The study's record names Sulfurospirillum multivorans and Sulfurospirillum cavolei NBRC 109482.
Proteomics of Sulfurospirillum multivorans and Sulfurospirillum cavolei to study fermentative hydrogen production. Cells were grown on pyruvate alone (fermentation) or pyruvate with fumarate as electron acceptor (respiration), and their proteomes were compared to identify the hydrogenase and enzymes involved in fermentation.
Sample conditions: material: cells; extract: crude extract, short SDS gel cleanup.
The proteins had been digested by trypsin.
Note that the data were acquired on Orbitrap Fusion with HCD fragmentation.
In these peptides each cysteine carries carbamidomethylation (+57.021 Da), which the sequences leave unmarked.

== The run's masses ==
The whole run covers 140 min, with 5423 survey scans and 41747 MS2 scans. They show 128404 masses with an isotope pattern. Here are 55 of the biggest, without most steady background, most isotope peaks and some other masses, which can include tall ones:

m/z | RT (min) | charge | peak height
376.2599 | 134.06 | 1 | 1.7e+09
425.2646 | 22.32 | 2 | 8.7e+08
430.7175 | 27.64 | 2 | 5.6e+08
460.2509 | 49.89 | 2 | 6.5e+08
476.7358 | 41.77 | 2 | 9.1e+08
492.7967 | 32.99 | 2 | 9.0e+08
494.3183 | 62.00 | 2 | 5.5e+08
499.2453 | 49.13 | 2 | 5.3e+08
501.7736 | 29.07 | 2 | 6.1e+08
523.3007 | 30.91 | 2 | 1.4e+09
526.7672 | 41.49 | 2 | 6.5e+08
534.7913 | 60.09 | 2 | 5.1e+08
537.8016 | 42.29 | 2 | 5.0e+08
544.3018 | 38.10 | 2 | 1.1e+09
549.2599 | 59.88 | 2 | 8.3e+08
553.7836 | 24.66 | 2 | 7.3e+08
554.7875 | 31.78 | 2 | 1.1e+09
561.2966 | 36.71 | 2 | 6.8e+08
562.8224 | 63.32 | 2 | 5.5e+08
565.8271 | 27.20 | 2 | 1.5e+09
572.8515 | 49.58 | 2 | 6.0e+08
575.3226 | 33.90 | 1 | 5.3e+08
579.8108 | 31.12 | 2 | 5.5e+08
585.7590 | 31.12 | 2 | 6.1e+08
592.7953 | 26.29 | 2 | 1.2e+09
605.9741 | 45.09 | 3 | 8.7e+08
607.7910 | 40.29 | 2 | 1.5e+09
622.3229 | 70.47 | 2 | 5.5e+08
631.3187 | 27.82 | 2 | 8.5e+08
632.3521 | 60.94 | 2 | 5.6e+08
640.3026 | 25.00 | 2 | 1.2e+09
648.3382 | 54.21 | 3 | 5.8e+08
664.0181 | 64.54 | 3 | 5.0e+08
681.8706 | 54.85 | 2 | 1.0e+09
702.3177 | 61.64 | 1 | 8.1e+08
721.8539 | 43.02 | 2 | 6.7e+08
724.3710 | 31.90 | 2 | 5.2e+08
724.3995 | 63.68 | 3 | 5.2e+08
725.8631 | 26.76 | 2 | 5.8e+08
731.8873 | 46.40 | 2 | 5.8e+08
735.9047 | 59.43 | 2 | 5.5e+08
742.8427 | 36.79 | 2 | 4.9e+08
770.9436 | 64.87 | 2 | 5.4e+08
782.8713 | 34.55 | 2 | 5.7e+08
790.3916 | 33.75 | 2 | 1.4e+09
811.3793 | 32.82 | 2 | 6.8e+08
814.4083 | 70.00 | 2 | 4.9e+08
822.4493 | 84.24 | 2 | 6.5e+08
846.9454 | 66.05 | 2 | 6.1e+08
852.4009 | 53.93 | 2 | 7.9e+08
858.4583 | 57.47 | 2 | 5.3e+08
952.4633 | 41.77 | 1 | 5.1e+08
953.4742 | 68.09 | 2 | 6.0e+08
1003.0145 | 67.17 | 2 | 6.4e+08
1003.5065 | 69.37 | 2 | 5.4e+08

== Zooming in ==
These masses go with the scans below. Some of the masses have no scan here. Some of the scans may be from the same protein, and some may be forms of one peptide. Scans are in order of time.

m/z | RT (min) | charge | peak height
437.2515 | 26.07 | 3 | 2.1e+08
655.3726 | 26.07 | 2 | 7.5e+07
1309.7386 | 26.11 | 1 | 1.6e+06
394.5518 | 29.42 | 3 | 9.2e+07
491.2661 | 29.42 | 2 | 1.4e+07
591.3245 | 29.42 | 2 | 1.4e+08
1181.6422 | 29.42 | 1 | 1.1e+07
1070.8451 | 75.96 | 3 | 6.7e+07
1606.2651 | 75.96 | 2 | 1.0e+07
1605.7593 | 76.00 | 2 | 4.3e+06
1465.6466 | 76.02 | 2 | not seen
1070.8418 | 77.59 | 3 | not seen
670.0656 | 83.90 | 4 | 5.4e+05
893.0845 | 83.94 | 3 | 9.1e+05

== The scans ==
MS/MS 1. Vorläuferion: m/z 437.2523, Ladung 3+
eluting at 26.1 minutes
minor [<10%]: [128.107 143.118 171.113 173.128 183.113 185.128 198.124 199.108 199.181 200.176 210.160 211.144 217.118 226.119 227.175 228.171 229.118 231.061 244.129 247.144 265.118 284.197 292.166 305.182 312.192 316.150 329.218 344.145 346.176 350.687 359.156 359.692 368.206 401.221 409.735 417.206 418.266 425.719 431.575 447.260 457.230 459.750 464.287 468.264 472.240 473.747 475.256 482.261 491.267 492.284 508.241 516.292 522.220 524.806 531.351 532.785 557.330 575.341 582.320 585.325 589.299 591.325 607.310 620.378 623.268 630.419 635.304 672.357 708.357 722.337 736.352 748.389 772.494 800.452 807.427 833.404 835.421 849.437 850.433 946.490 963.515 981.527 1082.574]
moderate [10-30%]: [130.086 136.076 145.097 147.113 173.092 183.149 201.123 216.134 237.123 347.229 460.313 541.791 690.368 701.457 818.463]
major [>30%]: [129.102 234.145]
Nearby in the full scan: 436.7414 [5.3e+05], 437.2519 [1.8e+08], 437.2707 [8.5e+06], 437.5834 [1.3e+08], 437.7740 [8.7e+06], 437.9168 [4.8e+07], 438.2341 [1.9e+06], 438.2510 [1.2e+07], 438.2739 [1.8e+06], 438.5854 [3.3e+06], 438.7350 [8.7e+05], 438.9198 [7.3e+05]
Putative peptide: KVTYKDDILSK (very high)
Protein: Pyruvate-ferredoxin/flavodoxin oxidoreductase (por, A0AA86AQI5)
Annotated peaks:
| m/z | ion |
|---|---|
| 147.113 | y1 +K |
| 234.145 | y2 +S |
| 347.229 | y3 +L |
| 460.313 | y4 +I |
| 575.341 | y5 +D |
| 690.368 | y6 +D |
| 818.463 | y7 +K |
| 409.735 | y7²⁺ |
| 981.527 | y8 +Y |
| 491.267 | y8²⁺ |
| 1082.574 | y9 +T |
| 541.791 | y9²⁺ |
| 591.325 | y10²⁺ +V |
| 228.171 | b2 +KV |
| 329.218 | b3 +T |
| 492.284 | b4 +Y |
| 620.378 | b5 +K |
| 368.206 | b6²⁺ +D |
| 850.433 | b7 +D |
| 425.719 | b7²⁺ |
| 963.515 | b8 +I |
| 482.261 | b8²⁺ |
| 582.320 | b10²⁺ +LS |
| 129.102 | y1-H2O |
| 130.086 | y1-NH3 |
| 216.134 | y2-H2O |
| 217.118 | y2-NH3 |
| 557.330 | y5-H2O |
| 672.357 | y6-H2O |
| 800.452 | y7-H2O |
| 401.221 | y7-NH3²⁺ |
| 532.785 | y9-H2O²⁺ |
| 210.160 | b2-H2O |
| 211.144 | b2-NH3 |
| 312.192 | b3-NH3 |
| 475.256 | b4-NH3 |
| 359.692 | b6-NH3²⁺ |
| 833.404 | b7-NH3 |
| 417.206 | b7-NH3²⁺ |
| 946.490 | b8-NH3 |
| 473.747 | b8-NH3²⁺ |
| 200.176 | a2 |
| 464.287 | a4 |
| 431.575 | precursor-NH3³⁺ |
| 173.128 | internal-VT-CO |
| 183.113 | internal-VT-H2O |
| 199.181 | internal-IL-CO |
| 201.123 | internal-VT |
| 227.175 | internal-IL |
| 229.118 | internal-DI |
| 231.061 | internal-DD |
| 237.123 | internal-TY-CO |
| 244.129 | internal-KD |
| 265.118 | internal-TY |
| 292.166 | internal-YK |
| 344.145 | internal-DDI |
| 359.156 | internal-KDD |
| 457.230 | internal-DDIL |
| 472.240 | internal-KDDI |
| 508.241 | internal-TYKD |
| 522.220 | internal-YKDD |
| 136.076 | imm Y |

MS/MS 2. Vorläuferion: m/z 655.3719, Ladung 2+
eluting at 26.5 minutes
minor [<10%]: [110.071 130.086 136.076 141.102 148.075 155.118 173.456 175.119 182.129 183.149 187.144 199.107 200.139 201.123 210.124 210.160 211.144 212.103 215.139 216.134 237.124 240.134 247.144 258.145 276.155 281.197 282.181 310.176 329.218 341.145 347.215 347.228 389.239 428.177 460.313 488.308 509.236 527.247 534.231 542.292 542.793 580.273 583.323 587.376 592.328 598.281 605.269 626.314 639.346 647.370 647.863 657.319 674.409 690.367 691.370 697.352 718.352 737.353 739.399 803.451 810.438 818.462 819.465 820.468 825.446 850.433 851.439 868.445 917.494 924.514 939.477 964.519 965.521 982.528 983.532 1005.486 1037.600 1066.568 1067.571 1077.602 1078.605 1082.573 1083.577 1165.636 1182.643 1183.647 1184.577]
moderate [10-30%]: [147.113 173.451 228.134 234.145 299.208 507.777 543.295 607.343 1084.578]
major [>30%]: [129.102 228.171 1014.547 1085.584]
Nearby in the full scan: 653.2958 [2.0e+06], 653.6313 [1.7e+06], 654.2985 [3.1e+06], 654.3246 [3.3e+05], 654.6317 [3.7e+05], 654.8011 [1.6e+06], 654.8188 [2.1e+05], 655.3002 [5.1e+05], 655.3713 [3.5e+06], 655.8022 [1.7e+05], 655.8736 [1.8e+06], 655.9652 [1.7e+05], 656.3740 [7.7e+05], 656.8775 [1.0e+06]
Same neutral mass as scan 1, in a different charge state and at about the same time. Shared peaks include scan 1's b7, y1, y2, y3, y4, y6, y7 and y9.
Putative peptide: KVTYKDDILSK (high)
Protein: Pyruvate-ferredoxin/flavodoxin oxidoreductase (por, A0AA86AQI5)
Annotated peaks:
| m/z | ion |
|---|---|
| 147.113 | y1 +K |
| 234.145 | y2 +S |
| 347.228 | y3 +L |
| 460.313 | y4 +I |
| 690.367 | y6 +DD |
| 818.462 | y7 +K |
| 1082.573 | y9 +TY |
| 228.171 | b2 +KV |
| 329.218 | b3 +T |
| 850.433 | b7 |
| 129.102 | y1-H2O |
| 130.086 | y1-NH3 |
| 216.134 | y2-H2O |
| 210.160 | b2-H2O |
| 211.144 | b2-NH3 |
| 136.076 | imm Y |

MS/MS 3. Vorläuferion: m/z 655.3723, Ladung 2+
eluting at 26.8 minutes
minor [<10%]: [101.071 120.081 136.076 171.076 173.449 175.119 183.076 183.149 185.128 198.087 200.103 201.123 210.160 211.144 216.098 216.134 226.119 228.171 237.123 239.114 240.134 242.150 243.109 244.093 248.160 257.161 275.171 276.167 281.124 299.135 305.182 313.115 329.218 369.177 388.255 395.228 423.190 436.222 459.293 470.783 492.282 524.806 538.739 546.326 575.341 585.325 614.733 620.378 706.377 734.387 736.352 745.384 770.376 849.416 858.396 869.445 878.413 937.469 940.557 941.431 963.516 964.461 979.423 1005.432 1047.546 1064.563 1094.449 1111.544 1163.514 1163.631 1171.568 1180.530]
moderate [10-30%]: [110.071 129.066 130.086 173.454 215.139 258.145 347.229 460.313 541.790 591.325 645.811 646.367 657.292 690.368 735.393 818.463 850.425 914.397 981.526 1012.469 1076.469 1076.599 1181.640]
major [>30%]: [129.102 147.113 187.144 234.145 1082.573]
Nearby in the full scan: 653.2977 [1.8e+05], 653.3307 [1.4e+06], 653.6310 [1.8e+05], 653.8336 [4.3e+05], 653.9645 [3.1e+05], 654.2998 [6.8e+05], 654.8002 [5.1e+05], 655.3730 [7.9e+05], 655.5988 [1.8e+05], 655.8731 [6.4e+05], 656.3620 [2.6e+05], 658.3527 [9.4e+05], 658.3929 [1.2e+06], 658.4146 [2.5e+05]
Same precursor as scan 2 and at about the same time. The peaks in common include that scan's b7, y1, y2, y3, y4, y6, y7 and y9.
Putative peptide: KVTYKDDILSK (very high)
Protein: Pyruvate-ferredoxin/flavodoxin oxidoreductase (por, A0AA86AQI5)
Annotated peaks:
| m/z | ion |
|---|---|
| 147.113 | y1 +K |
| 234.145 | y2 +S |
| 347.229 | y3 +L |
| 460.313 | y4 +I |
| 575.341 | y5 +D |
| 690.368 | y6 +D |
| 818.463 | y7 +K |
| 981.526 | y8 +Y |
| 1082.573 | y9 +T |
| 541.790 | y9²⁺ |
| 1181.640 | y10 +V |
| 591.325 | y10²⁺ |
| 228.171 | b2 +KV |
| 329.218 | b3 +T |
| 492.282 | b4 +Y |
| 620.378 | b5 +K |
| 850.425 | b7 +DD |
| 963.516 | b8 +I |
| 1076.599 | b9 +L |
| 1163.631 | b10 +S |
| 129.102 | y1-H2O |
| 130.086 | y1-NH3 |
| 216.134 | y2-H2O |
| 1064.563 | y9-H2O |
| 210.160 | b2-H2O |
| 211.144 | b2-NH3 |
| 646.367 | precursor-H2O²⁺ |
| 201.123 | internal-VT |
| 136.076 | imm Y |
Likely interfering peptide: AQNQVIAYM[+15.9949]EK (2+, m/z 655.82): b2 200.103, y3 423.190, y5 657.292, y6 770.376, y7 869.445, y9 1111.544

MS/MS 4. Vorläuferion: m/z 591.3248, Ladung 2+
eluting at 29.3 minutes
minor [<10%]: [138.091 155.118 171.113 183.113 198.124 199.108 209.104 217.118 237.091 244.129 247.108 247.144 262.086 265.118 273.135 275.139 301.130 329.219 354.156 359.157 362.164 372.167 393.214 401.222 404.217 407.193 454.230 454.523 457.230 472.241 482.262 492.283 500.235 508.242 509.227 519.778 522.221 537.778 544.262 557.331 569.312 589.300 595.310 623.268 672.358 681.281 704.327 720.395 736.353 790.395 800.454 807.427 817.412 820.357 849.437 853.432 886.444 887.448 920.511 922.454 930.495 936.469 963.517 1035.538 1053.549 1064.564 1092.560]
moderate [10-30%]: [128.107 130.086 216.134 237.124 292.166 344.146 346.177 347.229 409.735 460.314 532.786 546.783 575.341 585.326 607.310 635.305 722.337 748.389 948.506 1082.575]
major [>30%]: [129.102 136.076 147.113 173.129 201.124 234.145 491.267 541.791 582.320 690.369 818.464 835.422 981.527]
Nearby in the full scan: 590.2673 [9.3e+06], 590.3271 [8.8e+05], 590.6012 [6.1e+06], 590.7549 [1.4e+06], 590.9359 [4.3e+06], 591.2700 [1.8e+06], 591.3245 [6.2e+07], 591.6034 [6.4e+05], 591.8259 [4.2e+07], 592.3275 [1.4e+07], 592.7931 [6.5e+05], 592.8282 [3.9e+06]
Relative to scan 2, this peptide measures about 128.09 Da lighter. The peaks in common include that scan's y1, y2, y3, y4, y6, y7 and y9. Shifted by that mass: that scan's b3 to 201.124 (b2 here), b7 to 722.337 (b6 here).
Putative peptide: VTYKDDILSK (very high)
Protein: Pyruvate-ferredoxin/flavodoxin oxidoreductase (por, A0AA86AQI5)
Annotated peaks:
| m/z | ion |
|---|---|
| 147.113 | y1 +K |
| 234.145 | y2 +S |
| 347.229 | y3 +L |
| 460.314 | y4 +I |
| 575.341 | y5 +D |
| 690.369 | y6 +D |
| 818.464 | y7 +K |
| 409.735 | y7²⁺ |
| 981.527 | y8 +Y |
| 491.267 | y8²⁺ |
| 1082.575 | y9 +T |
| 541.791 | y9²⁺ |
| 201.124 | b2 +VT |
| 492.283 | b4 +YK |
| 607.310 | b5 +D |
| 722.337 | b6 +D |
| 835.422 | b7 +I |
| 948.506 | b8 +L |
| 1035.538 | b9 +S |
| 129.102 | y1-H2O |
| 130.086 | y1-NH3 |
| 216.134 | y2-H2O |
| 217.118 | y2-NH3 |
| 329.219 | y3-H2O |
| 557.331 | y5-H2O |
| 672.358 | y6-H2O |
| 800.454 | y7-H2O |
| 401.222 | y7-NH3²⁺ |
| 963.517 | y8-H2O |
| 482.262 | y8-H2O²⁺ |
| 1064.564 | y9-H2O |
| 532.786 | y9-H2O²⁺ |
| 183.113 | b2-H2O |
| 346.177 | b3-H2O |
| 589.300 | b5-H2O |
| 704.327 | b6-H2O |
| 817.412 | b7-H2O |
| 930.495 | b8-H2O |
| 173.129 | a2 |
| 807.427 | a7 |
| 920.511 | a8 |
| 582.320 | precursor-H2O²⁺ |
| 237.124 | internal-TY-CO |
| 244.129 | internal-KD |
| 247.108 | internal-TY-H2O |
| 265.118 | internal-TY |
| 292.166 | internal-YK |
| 344.146 | internal-DDI |
| 359.157 | internal-KDD |
| 393.214 | internal-TYK |
| 407.193 | internal-YKD |
| 457.230 | internal-DDIL |
| 472.241 | internal-KDDI |
| 508.242 | internal-TYKD |
| 522.221 | internal-YKDD |
| 136.076 | imm Y |

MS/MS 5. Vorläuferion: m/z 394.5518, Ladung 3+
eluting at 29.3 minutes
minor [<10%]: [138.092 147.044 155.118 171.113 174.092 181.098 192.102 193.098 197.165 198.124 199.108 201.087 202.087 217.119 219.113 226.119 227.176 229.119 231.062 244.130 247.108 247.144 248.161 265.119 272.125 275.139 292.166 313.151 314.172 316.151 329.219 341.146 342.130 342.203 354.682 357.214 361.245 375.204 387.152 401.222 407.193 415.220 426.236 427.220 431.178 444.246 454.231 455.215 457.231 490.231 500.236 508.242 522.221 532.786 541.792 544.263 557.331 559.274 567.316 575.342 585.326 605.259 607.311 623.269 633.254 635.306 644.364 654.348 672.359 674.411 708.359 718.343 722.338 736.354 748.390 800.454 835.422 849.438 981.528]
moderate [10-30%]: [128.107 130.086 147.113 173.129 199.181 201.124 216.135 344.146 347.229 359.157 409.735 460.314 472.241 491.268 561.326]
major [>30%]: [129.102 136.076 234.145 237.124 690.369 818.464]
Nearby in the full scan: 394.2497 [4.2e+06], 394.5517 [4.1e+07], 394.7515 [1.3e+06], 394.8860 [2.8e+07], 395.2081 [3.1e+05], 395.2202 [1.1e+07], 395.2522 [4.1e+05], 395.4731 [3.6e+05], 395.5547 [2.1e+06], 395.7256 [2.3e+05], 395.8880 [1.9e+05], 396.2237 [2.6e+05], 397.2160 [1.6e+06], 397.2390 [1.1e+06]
Same neutral mass as scan 4, at another charge and at about the same time. The peaks in common include that scan's y4, y5, y6, y7, y7²⁺, y8, y8²⁺ and y9²⁺.
Putative peptide: VTYKDDILSK (very high)
Protein: Pyruvate-ferredoxin/flavodoxin oxidoreductase (por, A0AA86AQI5)
Annotated peaks:
| m/z | ion |
|---|---|
| 147.113 | y1 +K |
| 234.145 | y2 +S |
| 347.229 | y3 +L |
| 460.314 | y4 +I |
| 575.342 | y5 +D |
| 690.369 | y6 +D |
| 818.464 | y7 +K |
| 409.735 | y7²⁺ |
| 981.528 | y8 +Y |
| 491.268 | y8²⁺ |
| 541.792 | y9²⁺ +T |
| 201.124 | b2 +VT |
| 607.311 | b5 +YKD |
| 722.338 | b6 +D |
| 835.422 | b7 +I |
| 129.102 | y1-H2O |
| 130.086 | y1-NH3 |
| 216.135 | y2-H2O |
| 217.119 | y2-NH3 |
| 329.219 | y3-H2O |
| 557.331 | y5-H2O |
| 672.359 | y6-H2O |
| 800.454 | y7-H2O |
| 401.222 | y7-NH3²⁺ |
| 532.786 | y9-H2O²⁺ |
| 173.129 | a2 |
| 199.181 | internal-IL-CO |
| 227.176 | internal-IL |
| 229.119 | internal-DI |
| 231.062 | internal-DD |
| 237.124 | internal-TY-CO |
| 244.130 | internal-KD |
| 247.108 | internal-TY-H2O |
| 265.119 | internal-TY |
| 292.166 | internal-YK |
| 342.203 | internal-DIL |
| 344.146 | internal-DDI |
| 359.157 | internal-KDD |
| 407.193 | internal-YKD |
| 457.231 | internal-DDIL |
| 472.241 | internal-KDDI |
| 508.242 | internal-TYKD |
| 522.221 | internal-YKDD |
| 136.076 | imm Y |

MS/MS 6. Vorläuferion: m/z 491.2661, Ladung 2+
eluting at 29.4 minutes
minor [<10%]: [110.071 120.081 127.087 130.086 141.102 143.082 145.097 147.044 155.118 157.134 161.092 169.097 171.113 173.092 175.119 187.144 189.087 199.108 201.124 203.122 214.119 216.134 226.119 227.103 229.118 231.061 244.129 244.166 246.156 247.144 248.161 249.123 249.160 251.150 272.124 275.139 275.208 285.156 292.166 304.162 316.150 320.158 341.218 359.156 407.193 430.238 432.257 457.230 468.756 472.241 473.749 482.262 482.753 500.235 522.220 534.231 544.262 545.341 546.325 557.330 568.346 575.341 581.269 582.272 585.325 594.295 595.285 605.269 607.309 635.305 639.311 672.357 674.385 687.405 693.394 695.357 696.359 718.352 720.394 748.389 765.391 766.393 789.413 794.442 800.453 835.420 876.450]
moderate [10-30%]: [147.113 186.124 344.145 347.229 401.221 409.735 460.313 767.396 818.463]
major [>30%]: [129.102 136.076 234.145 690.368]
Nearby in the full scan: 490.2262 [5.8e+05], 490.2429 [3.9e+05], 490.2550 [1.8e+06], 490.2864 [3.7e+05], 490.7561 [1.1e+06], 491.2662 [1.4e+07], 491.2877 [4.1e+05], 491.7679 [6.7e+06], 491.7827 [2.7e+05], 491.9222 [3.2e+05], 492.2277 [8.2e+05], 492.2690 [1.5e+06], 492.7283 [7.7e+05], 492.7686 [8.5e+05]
Relative to scan 5, the neutral mass is about 200.12 Da lighter. The two peak together, so the shorter may have broken off the longer in the ion source. Shared peaks include scan 5's y1, y2, y3, y4, y5, y6, y7 and y7²⁺. Moved by the same mass: that scan's b5 to 407.193 (b3 here), b6 to 522.220 (b4 here), b7 to 635.305 (b5 here).
Putative peptide: YKDDILSK (very high)
Protein: Pyruvate-ferredoxin/flavodoxin oxidoreductase (por, A0AA86AQI5)
Annotated peaks:
| m/z | ion |
|---|---|
| 147.113 | y1 +K |
| 234.145 | y2 +S |
| 347.229 | y3 +L |
| 460.313 | y4 +I |
| 575.341 | y5 +D |
| 690.368 | y6 +D |
| 818.463 | y7 +K |
| 409.735 | y7²⁺ |
| 292.166 | b2 +YK |
| 407.193 | b3 +D |
| 522.220 | b4 +D |
| 635.305 | b5 +I |
| 748.389 | b6 +L |
| 835.420 | b7 +S |
| 129.102 | y1-H2O |
| 130.086 | y1-NH3 |
| 216.134 | y2-H2O |
| 557.330 | y5-H2O |
| 672.357 | y6-H2O |
| 800.453 | y7-H2O |
| 401.221 | y7-NH3²⁺ |
| 275.139 | b2-NH3 |
| 607.309 | a5 |
| 720.394 | a6 |
| 482.262 | precursor-H2O²⁺ |
| 482.753 | precursor-NH3²⁺ |
| 201.124 | internal-LS |
| 229.118 | internal-DI |
| 231.061 | internal-DD |
| 244.129 | internal-KD |
| 344.145 | internal-DDI |
| 359.156 | internal-KDD |
| 457.230 | internal-DDIL |
| 472.241 | internal-KDDI |
| 136.076 | imm Y |

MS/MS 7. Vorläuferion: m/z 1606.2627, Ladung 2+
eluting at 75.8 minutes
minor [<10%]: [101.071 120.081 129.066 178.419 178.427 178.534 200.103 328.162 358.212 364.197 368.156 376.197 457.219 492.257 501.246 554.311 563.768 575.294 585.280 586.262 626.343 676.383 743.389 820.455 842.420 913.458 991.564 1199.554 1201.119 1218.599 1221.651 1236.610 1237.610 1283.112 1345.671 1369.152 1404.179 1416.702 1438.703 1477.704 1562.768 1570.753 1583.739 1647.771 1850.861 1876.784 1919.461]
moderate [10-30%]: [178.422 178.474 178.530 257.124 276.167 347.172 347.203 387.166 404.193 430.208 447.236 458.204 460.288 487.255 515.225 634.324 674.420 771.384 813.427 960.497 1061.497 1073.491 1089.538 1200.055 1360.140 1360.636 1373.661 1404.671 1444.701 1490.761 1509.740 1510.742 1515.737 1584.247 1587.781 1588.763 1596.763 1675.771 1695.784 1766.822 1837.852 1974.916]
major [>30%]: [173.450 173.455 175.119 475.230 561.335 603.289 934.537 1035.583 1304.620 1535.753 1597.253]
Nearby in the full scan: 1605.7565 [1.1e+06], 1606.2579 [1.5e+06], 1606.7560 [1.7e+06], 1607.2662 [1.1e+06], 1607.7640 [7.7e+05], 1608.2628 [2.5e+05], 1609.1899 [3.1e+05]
Putative peptide: GAQFAQPLFEFHAACPGCGETPYITLATR at M+1 (very high)
Protein: Pyruvate-ferredoxin/flavodoxin oxidoreductase (por, A0AA86AQI5)
Annotated peaks:
| m/z | ion |
|---|---|
| 175.119 | y1 +R |
| 276.167 | y2 +T |
| 347.203 | y3 +A |
| 460.288 | y4 +L |
| 561.335 | y5 +T |
| 674.420 | y6 +I |
| 934.537 | y8 +PY |
| 1035.583 | y9 +T |
| 1221.651 | y11 +GE |
| 1438.703 | y13 +GC |
| 1535.753 | y14 +P |
| 1695.784 | y15 +C |
| 1766.822 | y16 +A |
| 1837.852 | y17 +A |
| 1974.916 | y18 +H |
| 1061.497 | y19²⁺ +F |
| 1199.554 | y21²⁺ +FE |
| 1304.620 | y23²⁺ +PL |
| 1404.179 | y25²⁺ +AQ |
| 1477.704 | y26²⁺ +F |
| 129.066 | b2 +GA |
| 257.124 | b3 +Q |
| 404.193 | b4 +F |
| 475.230 | b5 +A |
| 603.289 | b6 +Q |
| 813.427 | b8 +PL |
| 960.497 | b9 +F |
| 1089.538 | b10 +E |
| 1236.610 | b11 +F |
| 1373.661 | b12 +H |
| 1444.701 | b13 +A |
| 1515.737 | b14 +A |
| 1675.771 | b15 +C |
| 820.455 | y7-NH3 |
| 1360.140 | y24-NH3²⁺ |
| 387.166 | b4-NH3 |
| 457.219 | b5-H2O |
| 458.204 | b5-NH3 |
| 585.280 | b6-H2O |
| 586.262 | b6-NH3 |
| 1218.599 | b11-H2O |
| 101.071 | a2 |
| 376.197 | a4 |
| 447.236 | a5 |
| 575.294 | a6 |
| 1345.671 | a12 |
| 1416.702 | a13 |
| 1647.771 | a15 |
| 1596.763 | precursor-H2O²⁺ |
| 1597.253 | precursor-NH3²⁺ |
| 200.103 | internal-AQ |
| 347.172 | internal-AQF |
| 358.212 | internal-PLF |
| 487.255 | internal-PLFE |
| 634.324 | internal-PLFEF |
| 771.384 | internal-PLFEFH |
| 120.081 | imm F |
| 1200.055 | y21²⁺ isotope |
| 1237.610 | b11 isotope |
| 1360.636 | y24-NH3²⁺ isotope |
| 1404.671 | y25²⁺ isotope |

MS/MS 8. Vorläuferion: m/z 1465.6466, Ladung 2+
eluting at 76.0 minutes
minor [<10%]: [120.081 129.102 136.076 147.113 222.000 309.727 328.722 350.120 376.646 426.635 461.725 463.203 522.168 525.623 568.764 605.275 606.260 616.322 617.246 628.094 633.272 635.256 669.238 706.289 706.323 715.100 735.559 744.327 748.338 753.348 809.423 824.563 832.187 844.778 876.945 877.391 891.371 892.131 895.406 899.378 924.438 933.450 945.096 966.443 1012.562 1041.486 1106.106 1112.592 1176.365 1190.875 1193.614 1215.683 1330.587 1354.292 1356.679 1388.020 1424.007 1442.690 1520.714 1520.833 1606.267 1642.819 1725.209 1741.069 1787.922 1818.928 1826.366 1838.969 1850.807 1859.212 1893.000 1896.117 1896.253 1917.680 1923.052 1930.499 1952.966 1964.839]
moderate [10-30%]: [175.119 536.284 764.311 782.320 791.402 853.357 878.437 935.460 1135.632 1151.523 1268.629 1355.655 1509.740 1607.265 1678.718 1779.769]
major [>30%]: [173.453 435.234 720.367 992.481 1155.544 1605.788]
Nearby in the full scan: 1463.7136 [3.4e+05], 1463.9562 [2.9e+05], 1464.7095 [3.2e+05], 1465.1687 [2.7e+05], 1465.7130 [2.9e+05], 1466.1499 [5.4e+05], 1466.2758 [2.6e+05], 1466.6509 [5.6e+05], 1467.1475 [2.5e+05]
Putative peptide: LFGDSM[+15.9949]MIAN[+0.9840]ATGCSSIYGGSAPSTPYR at M+2 (low); or LFGDSMM[+15.9949]IANATGCSSIYGGSAPSTPYR at M+3 (very low)
Protein: Pyruvate-ferredoxin/flavodoxin oxidoreductase (por, A0AA86AQI5)
Annotated peaks for the first candidate:
| m/z | ion |
|---|---|
| 175.119 | y1 +R |
| 435.234 | y3 +PY |
| 536.284 | y4 +T |
| 720.367 | y6 +PS |
| 791.402 | y7 +A |
| 878.437 | y8 +S |
| 935.460 | y9 +G |
| 992.481 | y10 +G |
| 1155.544 | y11 +Y |
| 1268.629 | y12 +I |
| 1355.655 | y13 +S |
| 1442.690 | y14 +S |
| 463.203 | internal-M[+15.9949]MIA |
| 120.081 | imm F |
| 136.076 | imm Y |

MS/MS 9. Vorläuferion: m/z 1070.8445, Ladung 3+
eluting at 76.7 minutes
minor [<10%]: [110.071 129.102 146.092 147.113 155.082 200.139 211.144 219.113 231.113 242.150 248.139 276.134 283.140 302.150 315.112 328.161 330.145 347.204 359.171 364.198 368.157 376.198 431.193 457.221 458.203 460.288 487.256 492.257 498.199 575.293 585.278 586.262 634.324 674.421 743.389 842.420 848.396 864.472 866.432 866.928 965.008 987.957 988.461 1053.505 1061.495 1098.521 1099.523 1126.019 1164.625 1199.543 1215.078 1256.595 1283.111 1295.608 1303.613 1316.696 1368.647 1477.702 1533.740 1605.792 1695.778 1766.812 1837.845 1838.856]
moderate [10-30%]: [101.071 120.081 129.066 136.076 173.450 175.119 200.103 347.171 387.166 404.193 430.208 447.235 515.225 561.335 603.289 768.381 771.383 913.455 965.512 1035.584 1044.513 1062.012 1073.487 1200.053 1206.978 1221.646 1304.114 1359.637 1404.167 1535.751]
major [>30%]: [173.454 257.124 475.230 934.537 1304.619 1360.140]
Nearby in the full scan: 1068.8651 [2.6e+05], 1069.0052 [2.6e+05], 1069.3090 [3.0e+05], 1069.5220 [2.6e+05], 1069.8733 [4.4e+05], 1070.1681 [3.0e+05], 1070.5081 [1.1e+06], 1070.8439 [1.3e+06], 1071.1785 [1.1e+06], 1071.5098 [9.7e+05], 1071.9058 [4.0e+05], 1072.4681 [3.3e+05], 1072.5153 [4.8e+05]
Putative peptide: GAQFAQPLFEFHAACPGCGETPYITLATR (very high)
Protein: Pyruvate-ferredoxin/flavodoxin oxidoreductase (por, A0AA86AQI5)
Annotated peaks:
| m/z | ion |
|---|---|
| 175.119 | y1 +R |
| 347.204 | y3 +AT |
| 460.288 | y4 +L |
| 561.335 | y5 +T |
| 674.421 | y6 +I |
| 934.537 | y8 +PY |
| 1035.584 | y9 +T |
| 1164.625 | y10 +E |
| 1221.646 | y11 +G |
| 1535.751 | y14 +PGC |
| 768.381 | y14²⁺ |
| 1695.778 | y15 +C |
| 848.396 | y15²⁺ |
| 1766.812 | y16 +A |
| 1837.845 | y17 +A |
| 987.957 | y18²⁺ +H |
| 1061.495 | y19²⁺ +F |
| 1126.019 | y20²⁺ +E |
| 1199.543 | y21²⁺ +F |
| 1304.619 | y23²⁺ +PL |
| 1368.647 | y24²⁺ +Q |
| 1404.167 | y25²⁺ +A |
| 1477.702 | y26²⁺ +F |
| 129.066 | b2 +GA |
| 257.124 | b3 +Q |
| 404.193 | b4 +F |
| 475.230 | b5 +A |
| 603.289 | b6 +Q |
| 1295.608 | y23-H2O²⁺ |
| 1359.637 | y24-H2O²⁺ |
| 1360.140 | y24-NH3²⁺ |
| 387.166 | b4-NH3 |
| 457.221 | b5-H2O |
| 458.203 | b5-NH3 |
| 585.278 | b6-H2O |
| 586.262 | b6-NH3 |
| 101.071 | a2 |
| 376.198 | a4 |
| 447.235 | a5 |
| 575.293 | a6 |
| 155.082 | internal-PG |
| 200.103 | internal-AQ |
| 211.144 | internal-PL |
| 219.113 | internal-FA |
| 248.139 | internal-QF-CO |
| 276.134 | internal-QF |
| 315.112 | internal-CPG |
| 347.171 | internal-AQF |
| 487.256 | internal-PLFE |
| 634.324 | internal-PLFEF |
| 771.383 | internal-PLFEFH |
| 110.071 | imm H |
| 120.081 | imm F |
| 136.076 | imm Y |
| 988.461 | y18²⁺ isotope |
| 1200.053 | y21²⁺ isotope |
| 1838.856 | y17 isotope |

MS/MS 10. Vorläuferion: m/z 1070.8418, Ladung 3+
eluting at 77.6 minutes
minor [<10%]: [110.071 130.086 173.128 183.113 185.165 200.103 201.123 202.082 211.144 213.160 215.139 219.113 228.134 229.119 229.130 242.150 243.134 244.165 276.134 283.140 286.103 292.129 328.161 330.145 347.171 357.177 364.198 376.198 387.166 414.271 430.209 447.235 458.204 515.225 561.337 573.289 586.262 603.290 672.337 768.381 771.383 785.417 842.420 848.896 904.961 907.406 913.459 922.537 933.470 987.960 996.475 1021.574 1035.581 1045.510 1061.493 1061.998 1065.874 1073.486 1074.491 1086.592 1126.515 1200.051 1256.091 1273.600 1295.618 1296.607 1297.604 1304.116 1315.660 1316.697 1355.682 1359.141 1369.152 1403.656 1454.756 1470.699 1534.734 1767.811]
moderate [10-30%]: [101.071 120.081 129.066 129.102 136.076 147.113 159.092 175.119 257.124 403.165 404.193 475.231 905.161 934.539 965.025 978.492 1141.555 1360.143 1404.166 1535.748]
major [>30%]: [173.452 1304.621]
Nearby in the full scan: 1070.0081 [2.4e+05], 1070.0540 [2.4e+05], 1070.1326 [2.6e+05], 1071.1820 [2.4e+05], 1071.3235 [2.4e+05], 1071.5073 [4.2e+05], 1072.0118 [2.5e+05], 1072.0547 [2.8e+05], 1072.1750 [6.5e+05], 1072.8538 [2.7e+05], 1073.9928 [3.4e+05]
Same precursor as scan 9. Recurring here: that scan's y8, y9, y14, y14²⁺, y18²⁺, y19²⁺, y23²⁺ and y25²⁺.
Putative peptide: GAQFAQPLFEFHAACPGCGETPYITLATR (high)
Protein: Pyruvate-ferredoxin/flavodoxin oxidoreductase (por, A0AA86AQI5)
Annotated peaks:
| m/z | ion |
|---|---|
| 175.119 | y1 +R |
| 561.337 | y5 |
| 934.539 | y8 +PYI |
| 1035.581 | y9 +T |
| 1535.748 | y14 |
| 768.381 | y14²⁺ |
| 987.960 | y18²⁺ |
| 1061.493 | y19²⁺ +F |
| 1256.091 | y22²⁺ +LFE |
| 1304.621 | y23²⁺ +P |
| 1404.166 | y25²⁺ +AQ |
| 129.066 | b2 +GA |
| 257.124 | b3 +Q |
| 404.193 | b4 +F |
| 475.231 | b5 +A |
| 603.290 | b6 +Q |
| 1295.618 | y23-H2O²⁺ |
| 1360.143 | y24-NH3²⁺ |
| 387.166 | b4-NH3 |
| 458.204 | b5-NH3 |
| 586.262 | b6-NH3 |
| 101.071 | a2 |
| 229.130 | a3 |
| 376.198 | a4 |
| 447.235 | a5 |
| 347.171 | internal-AQF |
| 771.383 | internal-PLFEFH |
| 110.071 | imm H |
| 120.081 | imm F |
| 136.076 | imm Y |
| 1061.998 | y19²⁺ isotope |

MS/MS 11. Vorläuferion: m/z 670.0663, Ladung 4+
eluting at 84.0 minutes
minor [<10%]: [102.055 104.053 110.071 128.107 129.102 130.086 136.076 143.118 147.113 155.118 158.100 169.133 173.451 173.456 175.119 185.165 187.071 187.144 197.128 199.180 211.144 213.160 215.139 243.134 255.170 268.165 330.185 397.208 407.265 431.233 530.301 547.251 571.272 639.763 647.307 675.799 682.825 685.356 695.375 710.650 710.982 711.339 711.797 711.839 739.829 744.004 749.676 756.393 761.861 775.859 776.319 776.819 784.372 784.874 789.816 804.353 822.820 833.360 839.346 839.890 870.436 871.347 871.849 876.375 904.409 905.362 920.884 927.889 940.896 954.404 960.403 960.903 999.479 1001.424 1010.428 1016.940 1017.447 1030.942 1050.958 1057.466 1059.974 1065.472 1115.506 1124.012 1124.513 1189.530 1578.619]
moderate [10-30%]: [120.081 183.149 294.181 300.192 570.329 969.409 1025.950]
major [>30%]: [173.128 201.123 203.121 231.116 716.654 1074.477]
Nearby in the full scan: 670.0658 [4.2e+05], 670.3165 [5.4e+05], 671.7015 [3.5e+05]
Putative peptide: SLVMVPLGESLEAGEQENADYLFK plus a calcium ion in place of two protons (+37.947 Da), site not determined (high)
Protein: Pyruvate-ferredoxin/flavodoxin oxidoreductase (por, A0AA86AQI5)
Annotated peaks:
| m/z | ion |
|---|---|
| 147.113 | y1 +K |
| 294.181 | y2 +F |
| 407.265 | y3 +L |
| 570.329 | y4 +Y |
| 685.356 | y5 +D |
| 756.393 | y6 +A |
| 870.436 | y7 +N |
| 999.479 | y8 +E |
| 776.319 | y13²⁺ |
| 876.375 | y15²⁺ +SL |
| 940.896 | y16²⁺ +E |
| 969.409 | y17²⁺ +G |
| 1025.950 | y18²⁺ +L |
| 1074.477 | y19²⁺ +P |
| 1124.012 | y20²⁺ +V |
| 1189.530 | y21²⁺ +M |
| 201.123 | b2 +SL |
| 300.192 | b3 +V |
| 431.233 | b4 +M |
| 530.301 | b5 +V |
| 129.102 | y1-H2O |
| 130.086 | y1-NH3 |
| 960.403 | y17-H2O²⁺ |
| 960.903 | y17-NH3²⁺ |
| 1016.940 | y18-H2O²⁺ |
| 1065.472 | y19-H2O²⁺ |
| 1115.506 | y20-NH3²⁺ |
| 173.128 | a2 |
| 169.133 | internal-VP-CO |
| 183.149 | internal-PL-CO |
| 185.165 | internal-LV-CO |
| 187.071 | internal-GE |
| 197.128 | internal-VP |
| 203.121 | internal-VM-CO |
| 211.144 | internal-PL |
| 213.160 | internal-LV |
| 231.116 | internal-VM |
| 268.165 | internal-PLG |
| 330.185 | internal-VMV |
| 397.208 | internal-PLGE |
| 102.055 | imm E |
| 104.053 | imm M |
| 120.081 | imm F |
| 136.076 | imm Y |
| 776.819 | y13²⁺ isotope |
| 1017.447 | y18-H2O²⁺ isotope |
| 1124.513 | y20²⁺ isotope |

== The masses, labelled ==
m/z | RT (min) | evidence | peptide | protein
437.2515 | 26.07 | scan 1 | KVTYKDDILSK | por
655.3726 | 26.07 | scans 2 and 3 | KVTYKDDILSK | por
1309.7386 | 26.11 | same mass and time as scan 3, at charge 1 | KVTYKDDILSK | por
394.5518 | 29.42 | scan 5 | VTYKDDILSK | por
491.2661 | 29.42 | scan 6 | YKDDILSK | por
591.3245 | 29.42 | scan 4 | VTYKDDILSK | por
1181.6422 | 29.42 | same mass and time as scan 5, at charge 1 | VTYKDDILSK | por
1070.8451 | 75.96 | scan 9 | GAQFAQPLFEFHAACPGCGETPYITLATR | por
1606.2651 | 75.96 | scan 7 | GAQFAQPLFEFHAACPGCGETPYITLATR at M+1 | por
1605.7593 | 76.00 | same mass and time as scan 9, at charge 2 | GAQFAQPLFEFHAACPGCGETPYITLATR | por
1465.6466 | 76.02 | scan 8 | LFGDSM[+15.9949]MIAN[+0.9840]ATGCSSIYGGSAPSTPYR at M+2 (modification uncertain) | por
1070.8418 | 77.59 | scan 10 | GAQFAQPLFEFHAACPGCGETPYITLATR | por
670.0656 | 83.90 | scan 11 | SLVMVPLGESLEAGEQENADYLFK, carrying a calcium ion in place of two protons (+37.947 Da) at an undetermined site | por
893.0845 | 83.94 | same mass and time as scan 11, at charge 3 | SLVMVPLGESLEAGEQENADYLFK plus a calcium ion in place of two protons (+37.947 Da), site not determined | por

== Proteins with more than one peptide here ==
- Scans 1, 2, 3, 4, 5, 6, 7, 8, 9, 10 and 11: 6 peptides of Pyruvate-ferredoxin/flavodoxin oxidoreductase (por, A0AA86AQI5). These scans cover residues 767-801 and 806-862 of its 1187 residues.